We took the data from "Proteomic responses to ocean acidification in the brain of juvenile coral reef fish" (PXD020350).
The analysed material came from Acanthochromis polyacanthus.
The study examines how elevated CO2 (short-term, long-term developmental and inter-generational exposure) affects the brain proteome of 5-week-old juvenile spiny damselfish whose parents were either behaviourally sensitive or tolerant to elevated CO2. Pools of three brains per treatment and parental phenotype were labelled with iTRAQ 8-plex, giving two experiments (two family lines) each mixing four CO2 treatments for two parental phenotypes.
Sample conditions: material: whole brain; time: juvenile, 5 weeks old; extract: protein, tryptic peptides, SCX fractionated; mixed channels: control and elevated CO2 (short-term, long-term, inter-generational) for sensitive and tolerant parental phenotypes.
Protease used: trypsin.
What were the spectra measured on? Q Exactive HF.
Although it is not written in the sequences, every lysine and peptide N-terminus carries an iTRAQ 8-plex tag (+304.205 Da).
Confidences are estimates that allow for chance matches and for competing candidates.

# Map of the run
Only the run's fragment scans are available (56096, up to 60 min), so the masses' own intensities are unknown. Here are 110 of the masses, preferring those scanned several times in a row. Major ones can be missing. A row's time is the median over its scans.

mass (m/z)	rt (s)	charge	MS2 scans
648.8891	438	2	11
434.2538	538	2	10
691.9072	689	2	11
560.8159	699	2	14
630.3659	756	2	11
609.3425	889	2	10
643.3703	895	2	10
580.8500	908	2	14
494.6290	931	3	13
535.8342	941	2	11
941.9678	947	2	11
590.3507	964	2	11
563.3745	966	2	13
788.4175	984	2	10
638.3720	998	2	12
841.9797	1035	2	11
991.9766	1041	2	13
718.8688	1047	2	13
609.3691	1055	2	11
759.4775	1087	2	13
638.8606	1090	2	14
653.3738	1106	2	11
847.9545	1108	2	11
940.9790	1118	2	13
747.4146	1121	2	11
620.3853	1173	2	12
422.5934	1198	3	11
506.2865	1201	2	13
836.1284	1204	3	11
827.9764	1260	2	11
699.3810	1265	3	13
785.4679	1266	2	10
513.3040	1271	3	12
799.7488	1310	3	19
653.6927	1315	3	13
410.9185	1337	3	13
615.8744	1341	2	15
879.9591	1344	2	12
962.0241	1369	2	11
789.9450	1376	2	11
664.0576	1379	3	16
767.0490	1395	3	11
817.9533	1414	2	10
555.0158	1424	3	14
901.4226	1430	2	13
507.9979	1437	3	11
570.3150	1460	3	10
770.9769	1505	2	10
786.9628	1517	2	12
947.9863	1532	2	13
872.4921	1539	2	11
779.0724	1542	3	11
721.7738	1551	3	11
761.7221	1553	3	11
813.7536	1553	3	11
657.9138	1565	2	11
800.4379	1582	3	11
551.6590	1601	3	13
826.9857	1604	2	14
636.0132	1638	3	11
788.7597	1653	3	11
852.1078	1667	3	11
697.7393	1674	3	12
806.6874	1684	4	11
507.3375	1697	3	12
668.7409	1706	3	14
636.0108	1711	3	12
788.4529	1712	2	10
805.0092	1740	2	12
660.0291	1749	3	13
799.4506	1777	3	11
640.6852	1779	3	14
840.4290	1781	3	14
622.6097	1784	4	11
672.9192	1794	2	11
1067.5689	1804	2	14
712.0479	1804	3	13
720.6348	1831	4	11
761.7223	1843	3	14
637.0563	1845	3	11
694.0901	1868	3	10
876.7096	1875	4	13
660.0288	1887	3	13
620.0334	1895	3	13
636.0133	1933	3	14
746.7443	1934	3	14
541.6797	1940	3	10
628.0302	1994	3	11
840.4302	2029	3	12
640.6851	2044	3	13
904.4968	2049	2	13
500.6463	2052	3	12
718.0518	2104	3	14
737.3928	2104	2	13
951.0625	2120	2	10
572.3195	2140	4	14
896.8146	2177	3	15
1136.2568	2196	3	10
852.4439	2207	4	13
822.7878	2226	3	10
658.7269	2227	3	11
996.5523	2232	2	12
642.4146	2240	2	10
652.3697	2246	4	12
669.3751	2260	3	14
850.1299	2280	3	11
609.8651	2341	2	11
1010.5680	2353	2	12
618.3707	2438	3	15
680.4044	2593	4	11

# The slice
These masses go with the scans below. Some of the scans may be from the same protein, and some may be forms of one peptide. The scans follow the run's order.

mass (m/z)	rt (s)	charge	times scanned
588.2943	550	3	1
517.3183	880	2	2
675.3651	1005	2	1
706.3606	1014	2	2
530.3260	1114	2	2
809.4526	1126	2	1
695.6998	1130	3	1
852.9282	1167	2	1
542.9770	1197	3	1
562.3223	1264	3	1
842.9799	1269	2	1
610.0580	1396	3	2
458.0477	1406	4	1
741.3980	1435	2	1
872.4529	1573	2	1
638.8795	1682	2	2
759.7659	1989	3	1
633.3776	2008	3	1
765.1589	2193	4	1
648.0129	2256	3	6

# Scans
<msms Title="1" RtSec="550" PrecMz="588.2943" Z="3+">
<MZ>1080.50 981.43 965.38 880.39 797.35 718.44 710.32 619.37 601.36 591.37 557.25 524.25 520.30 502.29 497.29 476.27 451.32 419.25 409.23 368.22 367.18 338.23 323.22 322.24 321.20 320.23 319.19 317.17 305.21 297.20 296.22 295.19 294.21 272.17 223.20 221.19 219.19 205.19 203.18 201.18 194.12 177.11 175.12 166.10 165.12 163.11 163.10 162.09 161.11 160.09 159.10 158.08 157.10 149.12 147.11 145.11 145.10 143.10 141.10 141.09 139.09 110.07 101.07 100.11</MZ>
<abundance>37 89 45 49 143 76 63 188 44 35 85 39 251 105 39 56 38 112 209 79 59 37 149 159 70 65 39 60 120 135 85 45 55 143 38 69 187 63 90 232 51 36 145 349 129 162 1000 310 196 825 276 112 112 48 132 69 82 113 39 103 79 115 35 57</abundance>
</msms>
Fragment annotation: 175.12 (y1 +R), 272.17 (y2 +P), 409.23 (y3 +H), 524.25 (y4 +D), 710.32 (y6 +GE), 797.35 (y7 +S), 419.25 (b1 +N), 520.30 (b2 +T), 619.37 (b3 +V), 718.44 (b4 +V), 880.39 (y8-CH4SO), 981.43 (y9-CH4SO), 1080.50 (y10-CH4SO), 502.29 (b2-H2O), 601.36 (b3-H2O), 591.37 (a3), 110.07 (imm H), 305.21 (cleaved tag)
Match: NTVVTM(+15.99)SGEDHPR
Confidence in the match: very strong
Protein: Low density lipoprotein receptor-related protein 1Ab (A0A3Q1F5X9)

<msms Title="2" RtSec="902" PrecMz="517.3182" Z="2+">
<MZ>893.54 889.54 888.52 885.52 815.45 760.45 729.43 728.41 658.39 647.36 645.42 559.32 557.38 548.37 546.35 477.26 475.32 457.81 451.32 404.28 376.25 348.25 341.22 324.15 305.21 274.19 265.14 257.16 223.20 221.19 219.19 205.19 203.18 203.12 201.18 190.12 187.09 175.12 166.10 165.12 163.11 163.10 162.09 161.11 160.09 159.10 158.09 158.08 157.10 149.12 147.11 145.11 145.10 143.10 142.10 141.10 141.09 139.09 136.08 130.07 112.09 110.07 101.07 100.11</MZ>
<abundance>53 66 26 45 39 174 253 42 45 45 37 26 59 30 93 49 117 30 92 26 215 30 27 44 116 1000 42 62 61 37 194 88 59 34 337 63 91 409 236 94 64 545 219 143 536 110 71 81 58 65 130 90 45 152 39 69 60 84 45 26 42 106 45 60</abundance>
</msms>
Fragment annotation: 175.12 (y1 +R), 274.19 (y2 +V), 559.32 (y5 +AVD), 658.39 (y6 +V), 376.25 (b1 +A), 475.32 (b2 +V), 546.35 (b3 +A), 645.42 (b4 +V), 760.45 (b5 +D), 158.09 (y1-NH3), 257.16 (y2-NH3), 348.25 (a1), 112.09 (imm R-NH3), 305.21 (cleaved tag)
Match: AVAVDVR
Confidence in the match: very strong
Protein: a variant or close relative of Low density lipoprotein receptor-related protein 1Ab (A0A3Q1F5X9)

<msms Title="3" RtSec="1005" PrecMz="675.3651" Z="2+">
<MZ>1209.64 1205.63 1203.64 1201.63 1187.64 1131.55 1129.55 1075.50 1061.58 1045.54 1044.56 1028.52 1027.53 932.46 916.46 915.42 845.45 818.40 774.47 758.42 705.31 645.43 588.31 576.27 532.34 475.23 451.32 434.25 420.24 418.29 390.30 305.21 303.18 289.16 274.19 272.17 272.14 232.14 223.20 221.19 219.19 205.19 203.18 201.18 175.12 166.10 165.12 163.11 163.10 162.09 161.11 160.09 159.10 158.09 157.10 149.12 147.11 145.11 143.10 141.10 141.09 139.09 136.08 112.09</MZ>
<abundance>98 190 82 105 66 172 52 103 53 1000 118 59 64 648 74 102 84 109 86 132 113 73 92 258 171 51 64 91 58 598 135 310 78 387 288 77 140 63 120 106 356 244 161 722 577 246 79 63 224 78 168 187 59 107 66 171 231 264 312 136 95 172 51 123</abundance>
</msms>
Fragment annotation: 175.12 (y1 +R), 289.16 (y2 +N), 475.23 (y4 +GE), 576.27 (y5 +T), 705.31 (y6 +E), 818.40 (y7 +L), 932.46 (y8 +N), 418.29 (b1 +I), 532.34 (b2 +N), 645.43 (b3 +L), 774.47 (b4 +E), 1061.58 (b7 +TGE), 158.09 (y1-NH3), 272.14 (y2-NH3), 915.42 (y8-NH3), 1044.56 (b7-NH3), 390.30 (a1), 112.09 (imm R-NH3), 305.21 (cleaved tag)
Match: INLETGENR
Confidence in the match: strong
Protein: Low density lipoprotein receptor-related protein 1Ab (A0A3Q1F5X9)

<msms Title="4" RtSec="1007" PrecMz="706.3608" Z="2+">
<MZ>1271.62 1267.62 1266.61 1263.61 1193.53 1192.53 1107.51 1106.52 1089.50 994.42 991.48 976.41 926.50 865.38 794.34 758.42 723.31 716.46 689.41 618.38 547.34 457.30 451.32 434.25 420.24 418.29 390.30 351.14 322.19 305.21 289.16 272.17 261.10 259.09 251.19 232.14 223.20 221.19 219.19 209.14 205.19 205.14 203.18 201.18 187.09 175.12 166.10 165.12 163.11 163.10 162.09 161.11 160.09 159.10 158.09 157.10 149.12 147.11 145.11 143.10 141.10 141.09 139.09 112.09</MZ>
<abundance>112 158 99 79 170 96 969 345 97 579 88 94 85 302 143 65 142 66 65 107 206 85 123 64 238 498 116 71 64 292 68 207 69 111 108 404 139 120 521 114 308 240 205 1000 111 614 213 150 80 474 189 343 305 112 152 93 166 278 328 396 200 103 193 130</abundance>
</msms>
Fragment annotation: 175.12 (y1 +R), 232.14 (y2 +G), 723.31 (y7), 794.34 (y8 +A), 865.38 (y9 +A), 994.42 (y10 +E), 418.29 (b1 +I), 547.34 (b2 +E), 618.38 (b3 +A), 689.41 (b4 +A), 158.09 (y1-NH3), 976.41 (y10-H2O), 390.30 (a1), 112.09 (imm R-NH3), 305.21 (cleaved tag)
Match: IEAASMSGEGR
Confidence in the match: very strong
Protein: Low density lipoprotein receptor-related protein 1Ab (A0A3Q1F5X9)

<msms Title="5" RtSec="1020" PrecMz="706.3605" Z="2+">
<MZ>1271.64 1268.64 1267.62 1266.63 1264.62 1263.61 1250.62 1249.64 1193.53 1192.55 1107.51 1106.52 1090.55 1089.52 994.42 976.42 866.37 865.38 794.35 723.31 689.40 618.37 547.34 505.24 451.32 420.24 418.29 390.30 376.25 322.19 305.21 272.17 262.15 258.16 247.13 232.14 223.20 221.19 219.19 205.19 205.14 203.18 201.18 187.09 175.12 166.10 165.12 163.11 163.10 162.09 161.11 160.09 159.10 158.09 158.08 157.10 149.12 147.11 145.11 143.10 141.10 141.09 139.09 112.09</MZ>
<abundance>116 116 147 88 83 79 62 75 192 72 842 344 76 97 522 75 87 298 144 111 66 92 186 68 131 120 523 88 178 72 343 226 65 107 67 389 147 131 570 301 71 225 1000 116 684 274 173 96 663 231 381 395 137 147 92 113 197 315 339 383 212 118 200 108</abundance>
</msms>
The same precursor as scan 4 and at about the same time. Recurring here: that scan's b3, b4, y1, y2, y7, y8, y9 and y10.
Fragment annotation: 175.12 (y1 +R), 232.14 (y2 +G), 505.24 (y5 +SGE), 723.31 (y7 +SM), 794.35 (y8 +A), 865.38 (y9 +A), 994.42 (y10 +E), 418.29 (b1 +I), 547.34 (b2 +E), 618.37 (b3 +A), 689.40 (b4 +A), 158.09 (y1-NH3), 976.42 (y10-H2O), 390.30 (a1), 112.09 (imm R-NH3), 305.21 (cleaved tag)
Match: IEAASMSGEGR
Confidence in the match: very strong
Protein: Low density lipoprotein receptor-related protein 1Ab (A0A3Q1F5X9)

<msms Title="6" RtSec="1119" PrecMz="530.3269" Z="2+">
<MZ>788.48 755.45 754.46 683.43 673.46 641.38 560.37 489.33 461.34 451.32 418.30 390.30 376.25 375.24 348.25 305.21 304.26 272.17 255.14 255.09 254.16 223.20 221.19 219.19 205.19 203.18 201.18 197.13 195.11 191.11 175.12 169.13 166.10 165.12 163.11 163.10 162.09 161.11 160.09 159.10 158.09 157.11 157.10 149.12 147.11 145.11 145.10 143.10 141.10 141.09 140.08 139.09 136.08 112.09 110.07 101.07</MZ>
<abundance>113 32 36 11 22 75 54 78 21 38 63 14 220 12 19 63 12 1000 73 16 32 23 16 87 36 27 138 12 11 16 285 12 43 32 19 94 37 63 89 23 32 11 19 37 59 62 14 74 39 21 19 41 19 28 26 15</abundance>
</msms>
Fragment annotation: 175.12 (y1 +R), 272.17 (y2 +P), 376.25 (b1 +A), 489.33 (b2 +I), 560.37 (b3 +A), 673.46 (b4 +L), 788.48 (b5 +D), 157.11 (y1-H2O), 158.09 (y1-NH3), 254.16 (y2-H2O), 255.14 (y2-NH3), 348.25 (a1), 461.34 (a2), 112.09 (imm R-NH3), 305.21 (cleaved tag)
Match: AIALDPR
Confidence in the match: very strong
Protein: Low density lipoprotein receptor-related protein 1Ab (A0A3Q1F5X9)

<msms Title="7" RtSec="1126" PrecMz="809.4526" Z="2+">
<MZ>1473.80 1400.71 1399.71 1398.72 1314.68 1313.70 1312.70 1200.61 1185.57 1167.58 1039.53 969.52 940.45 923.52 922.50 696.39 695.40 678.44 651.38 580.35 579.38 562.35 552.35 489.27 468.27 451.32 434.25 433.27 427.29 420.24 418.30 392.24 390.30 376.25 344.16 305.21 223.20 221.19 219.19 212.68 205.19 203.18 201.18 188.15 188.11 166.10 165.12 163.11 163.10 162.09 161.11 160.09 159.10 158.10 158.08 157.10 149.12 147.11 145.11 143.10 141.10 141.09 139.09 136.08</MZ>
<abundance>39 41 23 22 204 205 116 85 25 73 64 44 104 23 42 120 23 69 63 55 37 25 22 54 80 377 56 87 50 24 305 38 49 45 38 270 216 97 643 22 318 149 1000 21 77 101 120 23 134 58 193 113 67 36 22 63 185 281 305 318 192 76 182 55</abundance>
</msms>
Fragment annotation: 451.32 (y1 +K), 579.38 (y2 +Q), 678.44 (y3 +V), 922.50 (y5 +ED), 1200.61 (y7 +YD), 418.30 (b1 +I), 696.39 (b3 +YD), 940.45 (b5 +ED), 1039.53 (b6 +V), 1167.58 (b7 +Q), 562.35 (y2-NH3), 390.30 (a1), 136.08 (imm Y), 305.21 (cleaved tag)
Match: IYDEDVQK
Confidence in the match: very strong
Protein: Low density lipoprotein receptor-related protein 1Ab (A0A3Q1F5X9)

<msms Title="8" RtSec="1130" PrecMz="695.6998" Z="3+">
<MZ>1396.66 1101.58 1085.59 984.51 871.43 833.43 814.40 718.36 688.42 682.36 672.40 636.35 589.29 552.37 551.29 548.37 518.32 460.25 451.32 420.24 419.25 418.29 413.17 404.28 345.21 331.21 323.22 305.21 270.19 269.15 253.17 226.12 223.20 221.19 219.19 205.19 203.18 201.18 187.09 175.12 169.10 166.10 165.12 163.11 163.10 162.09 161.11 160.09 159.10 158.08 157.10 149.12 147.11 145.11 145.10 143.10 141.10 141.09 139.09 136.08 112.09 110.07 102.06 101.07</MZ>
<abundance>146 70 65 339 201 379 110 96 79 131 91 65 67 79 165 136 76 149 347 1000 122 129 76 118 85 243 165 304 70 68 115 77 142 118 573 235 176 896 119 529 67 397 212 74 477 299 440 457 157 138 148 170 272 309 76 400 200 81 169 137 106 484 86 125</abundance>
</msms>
Fragment annotation: 175.12 (y1 +R), 331.21 (y3 +GV), 460.25 (y4 +E), 589.29 (y5 +E), 814.40 (y7 +PQ), 871.43 (y8 +G), 984.51 (y9 +I), 1396.66 (y13), 833.43 (y15^2 +LR), 420.24 (b1 +D), 345.21 (b3^2 +LR), 1101.58 (b7), 551.29 (b7^2), 636.35 (b9^2 +IG), 672.40 (b3-NH3), 413.17 (internal PAED), 101.07 (imm Q), 102.06 (imm E), 112.09 (imm R-NH3), 305.21 (cleaved tag)
Match: DLRPAEDIGPQEEGVR
Confidence in the match: very strong
Protein: Vacuolar ATPase assembly protein VMA22 (A0A3Q1FFC0)

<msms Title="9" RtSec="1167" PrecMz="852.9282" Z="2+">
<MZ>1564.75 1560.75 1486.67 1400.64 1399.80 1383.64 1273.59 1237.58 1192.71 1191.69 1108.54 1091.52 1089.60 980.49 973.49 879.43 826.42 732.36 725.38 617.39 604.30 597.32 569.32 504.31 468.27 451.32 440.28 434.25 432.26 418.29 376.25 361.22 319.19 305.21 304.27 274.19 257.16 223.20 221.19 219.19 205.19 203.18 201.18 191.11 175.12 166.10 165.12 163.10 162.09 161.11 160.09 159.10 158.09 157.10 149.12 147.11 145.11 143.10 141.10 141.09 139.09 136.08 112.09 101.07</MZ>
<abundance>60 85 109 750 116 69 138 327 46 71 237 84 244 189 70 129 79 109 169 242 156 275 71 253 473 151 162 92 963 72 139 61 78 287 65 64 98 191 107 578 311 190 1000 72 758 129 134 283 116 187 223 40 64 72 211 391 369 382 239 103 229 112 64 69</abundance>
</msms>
Fragment annotation: 175.12 (y1 +R), 274.19 (y2 +V), 361.22 (y3 +S), 432.26 (y4 +A), 604.30 (y6 +GD), 732.36 (y7 +Q), 879.43 (y8 +F), 980.49 (y9 +T), 1108.54 (y10 +Q), 1237.58 (y11 +E), 468.27 (b1 +Y), 597.32 (b2 +E), 725.38 (b3 +Q), 826.42 (b4 +T), 973.49 (b5 +F), 1273.59 (b8 +QGD), 158.09 (y1-NH3), 257.16 (y2-NH3), 1091.52 (y10-NH3), 440.28 (a1), 569.32 (a2), 101.07 (imm Q), 112.09 (imm R-NH3), 136.08 (imm Y), 305.21 (cleaved tag)
Match: YEQTFQGDASVR
Confidence in the match: very strong
Protein: Low density lipoprotein receptor-related protein 1Ab (A0A3Q1F5X9)

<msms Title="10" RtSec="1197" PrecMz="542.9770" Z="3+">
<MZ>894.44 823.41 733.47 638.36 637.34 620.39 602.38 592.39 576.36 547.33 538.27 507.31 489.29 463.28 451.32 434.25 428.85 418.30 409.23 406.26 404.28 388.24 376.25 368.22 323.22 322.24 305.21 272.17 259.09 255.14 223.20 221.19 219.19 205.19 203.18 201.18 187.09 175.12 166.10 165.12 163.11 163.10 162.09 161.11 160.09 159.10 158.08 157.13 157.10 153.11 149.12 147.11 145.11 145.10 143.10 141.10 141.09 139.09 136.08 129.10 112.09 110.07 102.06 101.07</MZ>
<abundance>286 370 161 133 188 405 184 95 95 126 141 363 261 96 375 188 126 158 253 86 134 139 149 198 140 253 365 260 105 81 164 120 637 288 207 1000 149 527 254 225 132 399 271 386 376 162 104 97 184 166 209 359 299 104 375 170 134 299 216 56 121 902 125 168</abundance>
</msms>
Fragment annotation: 175.12 (y1 +R), 272.17 (y2 +P), 409.23 (y3 +H), 538.27 (y4 +E), 637.34 (y5 +V), 823.41 (y7 +GE), 894.44 (y8 +A), 406.26 (b1 +T), 507.31 (b2 +T), 620.39 (b3 +L), 733.47 (b4 +L), 255.14 (y2-NH3), 489.29 (b2-H2O), 602.38 (b3-H2O), 592.39 (a3), 102.06 (imm E), 110.07 (imm H), 112.09 (imm R-NH3), 305.21 (cleaved tag)
Match: TTLLAGEVEHPR
Confidence in the match: very strong
Protein: Low density lipoprotein receptor-related protein 1Ab (A0A3Q1F5X9)

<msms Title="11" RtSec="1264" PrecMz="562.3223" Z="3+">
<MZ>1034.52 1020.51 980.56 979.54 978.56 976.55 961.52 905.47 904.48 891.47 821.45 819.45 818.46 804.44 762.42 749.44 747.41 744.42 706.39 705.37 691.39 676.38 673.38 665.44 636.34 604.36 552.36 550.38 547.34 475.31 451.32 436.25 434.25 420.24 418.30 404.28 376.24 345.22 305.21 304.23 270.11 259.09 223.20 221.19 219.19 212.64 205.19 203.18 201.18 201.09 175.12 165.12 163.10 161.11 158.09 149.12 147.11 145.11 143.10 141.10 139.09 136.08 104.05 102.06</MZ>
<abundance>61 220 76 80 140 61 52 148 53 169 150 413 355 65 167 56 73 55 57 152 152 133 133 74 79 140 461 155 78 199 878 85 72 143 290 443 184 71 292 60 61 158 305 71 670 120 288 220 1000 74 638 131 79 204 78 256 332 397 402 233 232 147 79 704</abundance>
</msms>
Fragment annotation: 451.32 (y1 +K), 552.36 (y2 +T), 665.44 (y3 +L), 404.28 (b1 +V), 475.31 (b2 +A), 604.36 (b3 +E), 691.39 (b4 +S), 762.42 (b5 +A), 891.47 (b6 +E), 1020.51 (b7 +E), 976.55 (y6-H2O), 673.38 (b4-H2O), 744.42 (b5-H2O), 102.06 (imm E), 305.21 (cleaved tag)
Match: VAESAEELTK
Confidence in the match: very strong
Protein: ADP-ribosylation factor (A0A3Q1GSF7)

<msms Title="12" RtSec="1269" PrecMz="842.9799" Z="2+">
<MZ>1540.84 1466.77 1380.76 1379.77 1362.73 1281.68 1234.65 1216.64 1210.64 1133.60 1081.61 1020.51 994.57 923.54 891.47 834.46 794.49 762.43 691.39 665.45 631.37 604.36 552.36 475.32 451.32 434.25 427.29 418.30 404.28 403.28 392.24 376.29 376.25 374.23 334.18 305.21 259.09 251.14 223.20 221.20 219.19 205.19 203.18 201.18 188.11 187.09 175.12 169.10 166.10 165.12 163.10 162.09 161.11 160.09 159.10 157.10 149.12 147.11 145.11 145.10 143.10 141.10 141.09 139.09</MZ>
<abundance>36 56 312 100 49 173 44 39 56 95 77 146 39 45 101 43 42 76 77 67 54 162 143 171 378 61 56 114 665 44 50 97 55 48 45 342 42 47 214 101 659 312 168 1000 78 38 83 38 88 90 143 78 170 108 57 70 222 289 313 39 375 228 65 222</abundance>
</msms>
Same neutral mass as scan 11, in a different charge state and at about the same time. The peaks in common include scan 11's b3, b4, b5, b6, b7, y1, y2 and y3.
Fragment annotation: 451.32 (y1 +K), 552.36 (y2 +T), 665.45 (y3 +L), 794.49 (y4 +E), 923.54 (y5 +E), 994.57 (y6 +A), 1081.61 (y7 +S), 1210.64 (y8 +E), 1281.68 (y9 +A), 404.28 (b1 +V), 475.32 (b2 +A), 604.36 (b3 +E), 691.39 (b4 +S), 762.43 (b5 +A), 891.47 (b6 +E), 1020.51 (b7 +E), 1133.60 (b8 +L), 1234.65 (b9 +T), 1216.64 (b9-H2O), 834.46 (parent-NH3^2), 305.21 (cleaved tag)
Match: VAESAEELTK
Confidence in the match: very strong
Protein: ADP-ribosylation factor (A0A3Q1GSF7)

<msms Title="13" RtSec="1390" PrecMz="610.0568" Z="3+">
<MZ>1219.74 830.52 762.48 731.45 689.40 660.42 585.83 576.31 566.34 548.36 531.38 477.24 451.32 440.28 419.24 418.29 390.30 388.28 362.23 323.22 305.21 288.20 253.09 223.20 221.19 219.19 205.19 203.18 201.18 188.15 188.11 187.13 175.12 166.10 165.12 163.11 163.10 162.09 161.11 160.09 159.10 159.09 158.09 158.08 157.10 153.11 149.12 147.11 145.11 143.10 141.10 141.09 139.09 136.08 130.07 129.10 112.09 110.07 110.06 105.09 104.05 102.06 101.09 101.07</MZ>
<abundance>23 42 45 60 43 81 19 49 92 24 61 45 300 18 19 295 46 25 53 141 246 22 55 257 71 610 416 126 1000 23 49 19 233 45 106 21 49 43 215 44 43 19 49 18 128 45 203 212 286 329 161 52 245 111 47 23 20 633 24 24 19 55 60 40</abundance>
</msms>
Fragment annotation: 451.32 (y1 +K), 566.34 (y2 +D), 418.29 (b1 +I), 531.38 (b2 +L), 660.42 (b3 +E), 731.45 (b4 +A), 830.52 (b5 +V), 390.30 (a1), 102.06 (imm E), 305.21 (cleaved tag)
Match: ILEAVKDK
Confidence in the match: strong
Protein: Cytochrome c oxidase subunit 5A, mitochondrial (A0A3Q1GC69)

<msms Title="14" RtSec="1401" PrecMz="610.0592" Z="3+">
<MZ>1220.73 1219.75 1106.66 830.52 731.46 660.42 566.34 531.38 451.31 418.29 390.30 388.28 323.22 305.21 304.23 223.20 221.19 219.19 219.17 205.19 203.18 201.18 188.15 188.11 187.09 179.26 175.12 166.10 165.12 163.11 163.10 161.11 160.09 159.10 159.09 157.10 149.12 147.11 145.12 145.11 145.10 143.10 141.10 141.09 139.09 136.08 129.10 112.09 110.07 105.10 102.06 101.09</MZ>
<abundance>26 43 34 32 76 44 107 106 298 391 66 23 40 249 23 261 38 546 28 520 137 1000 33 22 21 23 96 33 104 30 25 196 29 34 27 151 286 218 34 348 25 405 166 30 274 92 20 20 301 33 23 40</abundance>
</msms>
Same precursor as scan 13 and at about the same time. Shared peaks include scan 13's b1, b2, b3, b4, b5, y1 and y2.
Fragment annotation: 451.31 (y1 +K), 566.34 (y2 +D), 418.29 (b1 +I), 531.38 (b2 +L), 660.42 (b3 +E), 731.46 (b4 +A), 830.52 (b5 +V), 390.30 (a1), 102.06 (imm E), 305.21 (cleaved tag)
Match: ILEAVKDK
Confidence in the match: very strong
Protein: Cytochrome c oxidase subunit 5A, mitochondrial (A0A3Q1GC69)

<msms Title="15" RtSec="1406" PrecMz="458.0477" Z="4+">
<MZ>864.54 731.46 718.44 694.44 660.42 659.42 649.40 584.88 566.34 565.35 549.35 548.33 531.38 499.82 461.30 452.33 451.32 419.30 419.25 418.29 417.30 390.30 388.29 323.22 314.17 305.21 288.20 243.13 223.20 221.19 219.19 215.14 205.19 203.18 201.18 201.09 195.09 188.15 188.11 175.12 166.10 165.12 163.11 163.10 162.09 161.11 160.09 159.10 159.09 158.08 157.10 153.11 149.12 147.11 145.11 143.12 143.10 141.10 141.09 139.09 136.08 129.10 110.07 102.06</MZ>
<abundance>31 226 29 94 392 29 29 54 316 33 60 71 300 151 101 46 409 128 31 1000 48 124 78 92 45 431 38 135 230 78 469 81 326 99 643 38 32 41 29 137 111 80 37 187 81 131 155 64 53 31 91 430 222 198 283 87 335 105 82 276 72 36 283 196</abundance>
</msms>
Fragment annotation: 451.32 (y1 +K), 566.34 (y2 +D), 499.82 (y3^2 +K), 549.35 (y4^2 +V), 584.88 (y5^2 +A), 649.40 (y6^2 +E), 418.29 (b1 +I), 531.38 (b2 +L), 660.42 (b3 +E), 731.46 (b4 +A), 548.33 (y2-H2O), 390.30 (a1), 314.17 (internal LEA), 718.44 (internal AVKD), 102.06 (imm E), 305.21 (cleaved tag)
Match: ILEAVKDK at M+1
Confidence in the match: very strong
Protein: Cytochrome c oxidase subunit 5A, mitochondrial (A0A3Q1GC69)

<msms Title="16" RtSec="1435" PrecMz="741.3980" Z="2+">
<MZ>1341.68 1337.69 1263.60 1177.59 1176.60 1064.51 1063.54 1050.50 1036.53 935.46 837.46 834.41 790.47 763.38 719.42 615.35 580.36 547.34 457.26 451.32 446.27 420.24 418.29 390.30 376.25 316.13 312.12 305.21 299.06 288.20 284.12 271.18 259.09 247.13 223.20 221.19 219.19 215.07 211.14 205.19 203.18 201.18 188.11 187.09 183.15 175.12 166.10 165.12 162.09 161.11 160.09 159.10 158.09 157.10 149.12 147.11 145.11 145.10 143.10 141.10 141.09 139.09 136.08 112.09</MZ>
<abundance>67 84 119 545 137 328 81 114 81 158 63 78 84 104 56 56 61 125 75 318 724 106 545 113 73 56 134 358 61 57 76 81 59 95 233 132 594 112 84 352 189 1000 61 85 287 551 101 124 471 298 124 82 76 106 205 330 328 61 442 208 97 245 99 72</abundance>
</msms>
Fragment annotation: 175.12 (y1 +R), 288.20 (y2 +L), 446.27 (y4 +GT), 763.38 (y7 +AMD), 834.41 (y8 +A), 935.46 (y9 +T), 1064.51 (y10 +E), 418.29 (b1 +I), 547.34 (b2 +E), 719.42 (b4 +TA), 790.47 (b5 +A), 1036.53 (b7 +MD), 158.09 (y1-NH3), 271.18 (y2-NH3), 390.30 (a1), 112.09 (imm R-NH3), 305.21 (cleaved tag)
Match: IETAAMDGTLR
Confidence in the match: very strong
Protein: Low density lipoprotein receptor-related protein 1Ab (A0A3Q1F5X9)

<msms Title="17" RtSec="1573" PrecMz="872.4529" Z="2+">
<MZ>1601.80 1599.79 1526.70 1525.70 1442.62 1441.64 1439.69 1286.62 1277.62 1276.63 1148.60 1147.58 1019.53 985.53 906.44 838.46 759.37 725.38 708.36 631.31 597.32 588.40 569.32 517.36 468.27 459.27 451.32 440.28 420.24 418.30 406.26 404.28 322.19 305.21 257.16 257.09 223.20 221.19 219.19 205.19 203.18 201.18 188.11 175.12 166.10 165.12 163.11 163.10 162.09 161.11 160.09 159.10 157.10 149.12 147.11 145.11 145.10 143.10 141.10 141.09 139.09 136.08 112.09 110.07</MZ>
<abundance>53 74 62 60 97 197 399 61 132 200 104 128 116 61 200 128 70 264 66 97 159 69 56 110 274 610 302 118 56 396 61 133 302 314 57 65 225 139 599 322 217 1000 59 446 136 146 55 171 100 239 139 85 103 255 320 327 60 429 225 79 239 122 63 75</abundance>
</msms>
Fragment annotation: 175.12 (y1 +R), 459.27 (y4 +ANV), 631.31 (y6 +GD), 759.37 (y7 +Q), 906.44 (y8 +F), 1019.53 (y9 +I), 1147.58 (y10 +Q), 1276.63 (y11 +E), 468.27 (b1 +Y), 597.32 (b2 +E), 725.38 (b3 +Q), 838.46 (b4 +I), 985.53 (b5 +F), 257.16 (y2-NH3), 708.36 (b3-NH3), 440.28 (a1), 569.32 (a2), 112.09 (imm R-NH3), 136.08 (imm Y)
Match: YEQIFQGDANVR
Confidence in the match: very strong
Protein: a variant or close relative of Low density lipoprotein receptor-related protein 1Ab (A0A3Q1F5X9)

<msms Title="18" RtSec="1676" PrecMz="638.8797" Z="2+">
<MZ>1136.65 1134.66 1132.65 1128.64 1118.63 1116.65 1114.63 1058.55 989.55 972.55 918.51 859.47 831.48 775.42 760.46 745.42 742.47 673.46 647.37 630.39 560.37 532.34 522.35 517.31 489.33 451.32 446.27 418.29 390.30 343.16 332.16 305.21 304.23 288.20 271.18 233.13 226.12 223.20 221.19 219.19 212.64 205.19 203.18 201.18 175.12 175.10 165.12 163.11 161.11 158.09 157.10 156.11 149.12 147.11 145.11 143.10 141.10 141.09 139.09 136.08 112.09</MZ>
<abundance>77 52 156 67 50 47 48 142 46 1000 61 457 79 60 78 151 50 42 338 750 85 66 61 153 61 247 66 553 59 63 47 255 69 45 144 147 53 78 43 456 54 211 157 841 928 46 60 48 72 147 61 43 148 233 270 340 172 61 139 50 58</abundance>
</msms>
Fragment annotation: 175.12 (y1 +R), 288.20 (y2 +I), 446.27 (y4 +SA), 517.31 (y5 +A), 630.39 (y6 +L), 745.42 (y7 +D), 859.47 (y8 +N), 418.29 (b1 +L), 532.34 (b2 +N), 647.37 (b3 +D), 760.46 (b4 +L), 831.48 (b5 +A), 918.51 (b6 +S), 989.55 (b7 +A), 158.09 (y1-NH3), 271.18 (y2-NH3), 972.55 (b7-NH3), 390.30 (a1), 343.16 (internal NDL), 112.09 (imm R-NH3), 305.21 (cleaved tag)
Match: LNDLASAIR
Confidence in the match: very strong
Protein: Cytochrome c oxidase subunit 5A, mitochondrial (A0A3Q1GC69)

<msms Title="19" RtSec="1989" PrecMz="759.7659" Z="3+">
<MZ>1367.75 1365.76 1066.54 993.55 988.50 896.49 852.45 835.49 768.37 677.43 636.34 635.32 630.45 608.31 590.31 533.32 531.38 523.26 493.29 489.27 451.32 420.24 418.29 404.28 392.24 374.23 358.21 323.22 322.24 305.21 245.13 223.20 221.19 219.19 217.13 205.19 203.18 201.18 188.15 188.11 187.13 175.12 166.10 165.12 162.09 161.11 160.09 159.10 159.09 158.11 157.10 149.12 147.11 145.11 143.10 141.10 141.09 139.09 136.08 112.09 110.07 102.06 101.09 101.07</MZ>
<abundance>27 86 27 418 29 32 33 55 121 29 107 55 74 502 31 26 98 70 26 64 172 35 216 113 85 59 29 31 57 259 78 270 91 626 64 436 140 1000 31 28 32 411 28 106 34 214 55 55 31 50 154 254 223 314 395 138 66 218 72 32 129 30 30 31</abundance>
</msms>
Fragment annotation: 175.12 (y1 +R), 523.26 (y4 +FSN), 636.34 (y5 +I), 896.49 (y7 +FI), 993.55 (y8 +P), 835.49 (y11^2 +PFK), 392.24 (b1 +S), 493.29 (b2 +T), 608.31 (b3 +D), 852.45 (b5 +PF), 590.31 (b3-H2O), 358.21 (internal PFI), 677.43 (internal PFK), 112.09 (imm R-NH3), 305.21 (cleaved tag)
Match: STDPFKPFIIFSNR
Confidence in the match: very strong
Protein: Low density lipoprotein receptor-related protein 1Ab (A0A3Q1F5X9)

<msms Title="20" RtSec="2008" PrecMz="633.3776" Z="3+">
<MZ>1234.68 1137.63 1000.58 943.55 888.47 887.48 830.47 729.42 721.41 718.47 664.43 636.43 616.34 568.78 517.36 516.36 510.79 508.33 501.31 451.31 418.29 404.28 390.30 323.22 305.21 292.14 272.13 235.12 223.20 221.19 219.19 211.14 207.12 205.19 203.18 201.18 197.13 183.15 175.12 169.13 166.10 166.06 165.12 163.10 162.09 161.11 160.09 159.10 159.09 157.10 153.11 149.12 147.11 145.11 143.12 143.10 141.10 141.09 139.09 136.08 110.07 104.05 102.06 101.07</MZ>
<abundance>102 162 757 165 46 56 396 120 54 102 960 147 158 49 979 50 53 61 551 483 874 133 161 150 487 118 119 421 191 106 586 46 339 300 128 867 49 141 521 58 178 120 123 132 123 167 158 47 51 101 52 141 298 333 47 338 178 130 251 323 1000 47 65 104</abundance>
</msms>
Fragment annotation: 175.12 (y1 +R), 501.31 (y4 +LVN), 616.34 (y5 +D), 729.42 (y6 +L), 830.47 (y7 +T), 943.55 (y8 +I), 1000.58 (y9 +G), 1137.63 (y10 +H), 1234.68 (y11 +P), 418.29 (b1 +I), 517.36 (b2 +V), 664.43 (b3 +F), 272.13 (y2-NH3), 390.30 (a1), 636.43 (a3), 207.12 (internal PH-CO), 235.12 (internal PH), 292.14 (internal PHG), 110.07 (imm H), 305.21 (cleaved tag)
Match: IVFPHGITLDLVNR
Confidence in the match: very strong
Protein: Low density lipoprotein receptor-related protein 1Ab (A0A3Q1F5X9)

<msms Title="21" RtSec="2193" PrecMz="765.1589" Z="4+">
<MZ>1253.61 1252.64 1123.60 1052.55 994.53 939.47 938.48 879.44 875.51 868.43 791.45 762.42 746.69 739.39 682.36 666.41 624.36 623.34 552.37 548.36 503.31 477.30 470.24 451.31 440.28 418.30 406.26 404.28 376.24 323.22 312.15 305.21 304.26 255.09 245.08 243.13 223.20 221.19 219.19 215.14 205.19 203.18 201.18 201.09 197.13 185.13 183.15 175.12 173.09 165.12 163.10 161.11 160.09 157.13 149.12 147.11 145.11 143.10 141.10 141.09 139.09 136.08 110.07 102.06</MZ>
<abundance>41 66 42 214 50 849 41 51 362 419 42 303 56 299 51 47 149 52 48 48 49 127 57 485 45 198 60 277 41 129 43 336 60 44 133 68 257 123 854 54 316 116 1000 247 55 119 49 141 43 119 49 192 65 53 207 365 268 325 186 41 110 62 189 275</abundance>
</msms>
Fragment annotation: -
Match: no confident match

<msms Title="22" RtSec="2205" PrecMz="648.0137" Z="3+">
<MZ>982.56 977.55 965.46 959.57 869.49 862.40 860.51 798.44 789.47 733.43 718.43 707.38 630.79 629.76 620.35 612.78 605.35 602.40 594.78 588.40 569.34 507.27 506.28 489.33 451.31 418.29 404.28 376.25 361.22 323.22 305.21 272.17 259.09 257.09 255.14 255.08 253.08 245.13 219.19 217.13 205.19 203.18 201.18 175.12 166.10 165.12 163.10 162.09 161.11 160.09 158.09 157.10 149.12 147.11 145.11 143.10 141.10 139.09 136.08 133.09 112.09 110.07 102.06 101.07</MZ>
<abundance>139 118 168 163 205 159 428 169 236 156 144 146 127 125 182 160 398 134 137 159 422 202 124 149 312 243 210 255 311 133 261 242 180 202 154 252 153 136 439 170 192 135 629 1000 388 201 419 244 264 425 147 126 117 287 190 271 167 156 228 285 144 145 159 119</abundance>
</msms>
Fragment annotation: 175.12 (y1 +R), 507.27 (y4 +FAN), 620.35 (y5 +I), 733.43 (y6 +L), 977.55 (y8 +PF), 707.38 (b4), 965.46 (b6 +EE), 158.09 (y1-NH3), 102.06 (imm E), 112.09 (imm R-NH3), 305.21 (cleaved tag)
Match: SISDEEPFLIFANR
Confidence in the match: strong
Protein: a variant or close relative of Low density lipoprotein receptor-related protein 1Ab (A0A3Q1F5X9)

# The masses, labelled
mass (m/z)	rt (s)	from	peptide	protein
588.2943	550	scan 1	NTVVTM(+15.99)SGEDHPR	Low density lipoprotein receptor-related protein 1Ab (A0A3Q1F5X9)
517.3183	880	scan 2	AVAVDVR	a variant or close relative of Low density lipoprotein receptor-related protein 1Ab (A0A3Q1F5X9)
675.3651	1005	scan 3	INLETGENR	Low density lipoprotein receptor-related protein 1Ab (A0A3Q1F5X9)
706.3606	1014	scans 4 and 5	IEAASMSGEGR	Low density lipoprotein receptor-related protein 1Ab (A0A3Q1F5X9)
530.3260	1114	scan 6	AIALDPR	Low density lipoprotein receptor-related protein 1Ab (A0A3Q1F5X9)
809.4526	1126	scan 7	IYDEDVQK	Low density lipoprotein receptor-related protein 1Ab (A0A3Q1F5X9)
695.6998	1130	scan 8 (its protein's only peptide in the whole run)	DLRPAEDIGPQEEGVR	Vacuolar ATPase assembly protein VMA22 (A0A3Q1FFC0) (rests on one peptide)
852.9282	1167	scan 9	YEQTFQGDASVR	Low density lipoprotein receptor-related protein 1Ab (A0A3Q1F5X9)
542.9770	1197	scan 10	TTLLAGEVEHPR	Low density lipoprotein receptor-related protein 1Ab (A0A3Q1F5X9)
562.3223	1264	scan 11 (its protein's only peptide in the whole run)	VAESAEELTK	ADP-ribosylation factor (A0A3Q1GSF7) (rests on one peptide)
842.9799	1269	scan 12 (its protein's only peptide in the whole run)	VAESAEELTK	ADP-ribosylation factor (A0A3Q1GSF7) (rests on one peptide)
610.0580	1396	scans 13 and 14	ILEAVKDK	Cytochrome c oxidase subunit 5A, mitochondrial (A0A3Q1GC69)
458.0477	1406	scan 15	ILEAVKDK at M+1	Cytochrome c oxidase subunit 5A, mitochondrial (A0A3Q1GC69)
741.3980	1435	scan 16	IETAAMDGTLR	Low density lipoprotein receptor-related protein 1Ab (A0A3Q1F5X9)
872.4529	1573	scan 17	YEQIFQGDANVR	a variant or close relative of Low density lipoprotein receptor-related protein 1Ab (A0A3Q1F5X9)
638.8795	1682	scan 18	LNDLASAIR	Cytochrome c oxidase subunit 5A, mitochondrial (A0A3Q1GC69)
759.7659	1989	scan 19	STDPFKPFIIFSNR	Low density lipoprotein receptor-related protein 1Ab (A0A3Q1F5X9)
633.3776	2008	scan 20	IVFPHGITLDLVNR	Low density lipoprotein receptor-related protein 1Ab (A0A3Q1F5X9)
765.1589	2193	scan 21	unknown	-
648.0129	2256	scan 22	SISDEEPFLIFANR	a variant or close relative of Low density lipoprotein receptor-related protein 1Ab (A0A3Q1F5X9)

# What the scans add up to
- Scans 1, 2, 3, 4, 5, 6, 7, 9, 10, 16, 17, 19, 20 and 22: 13 peptides of Low density lipoprotein receptor-related protein 1Ab (A0A3Q1F5X9) or of its close relatives.
- Scans 13, 14, 15 and 18: 2 peptides of Cytochrome c oxidase subunit 5A, mitochondrial (A0A3Q1GC69). These scans cover residues 123-139 of its 174 residues.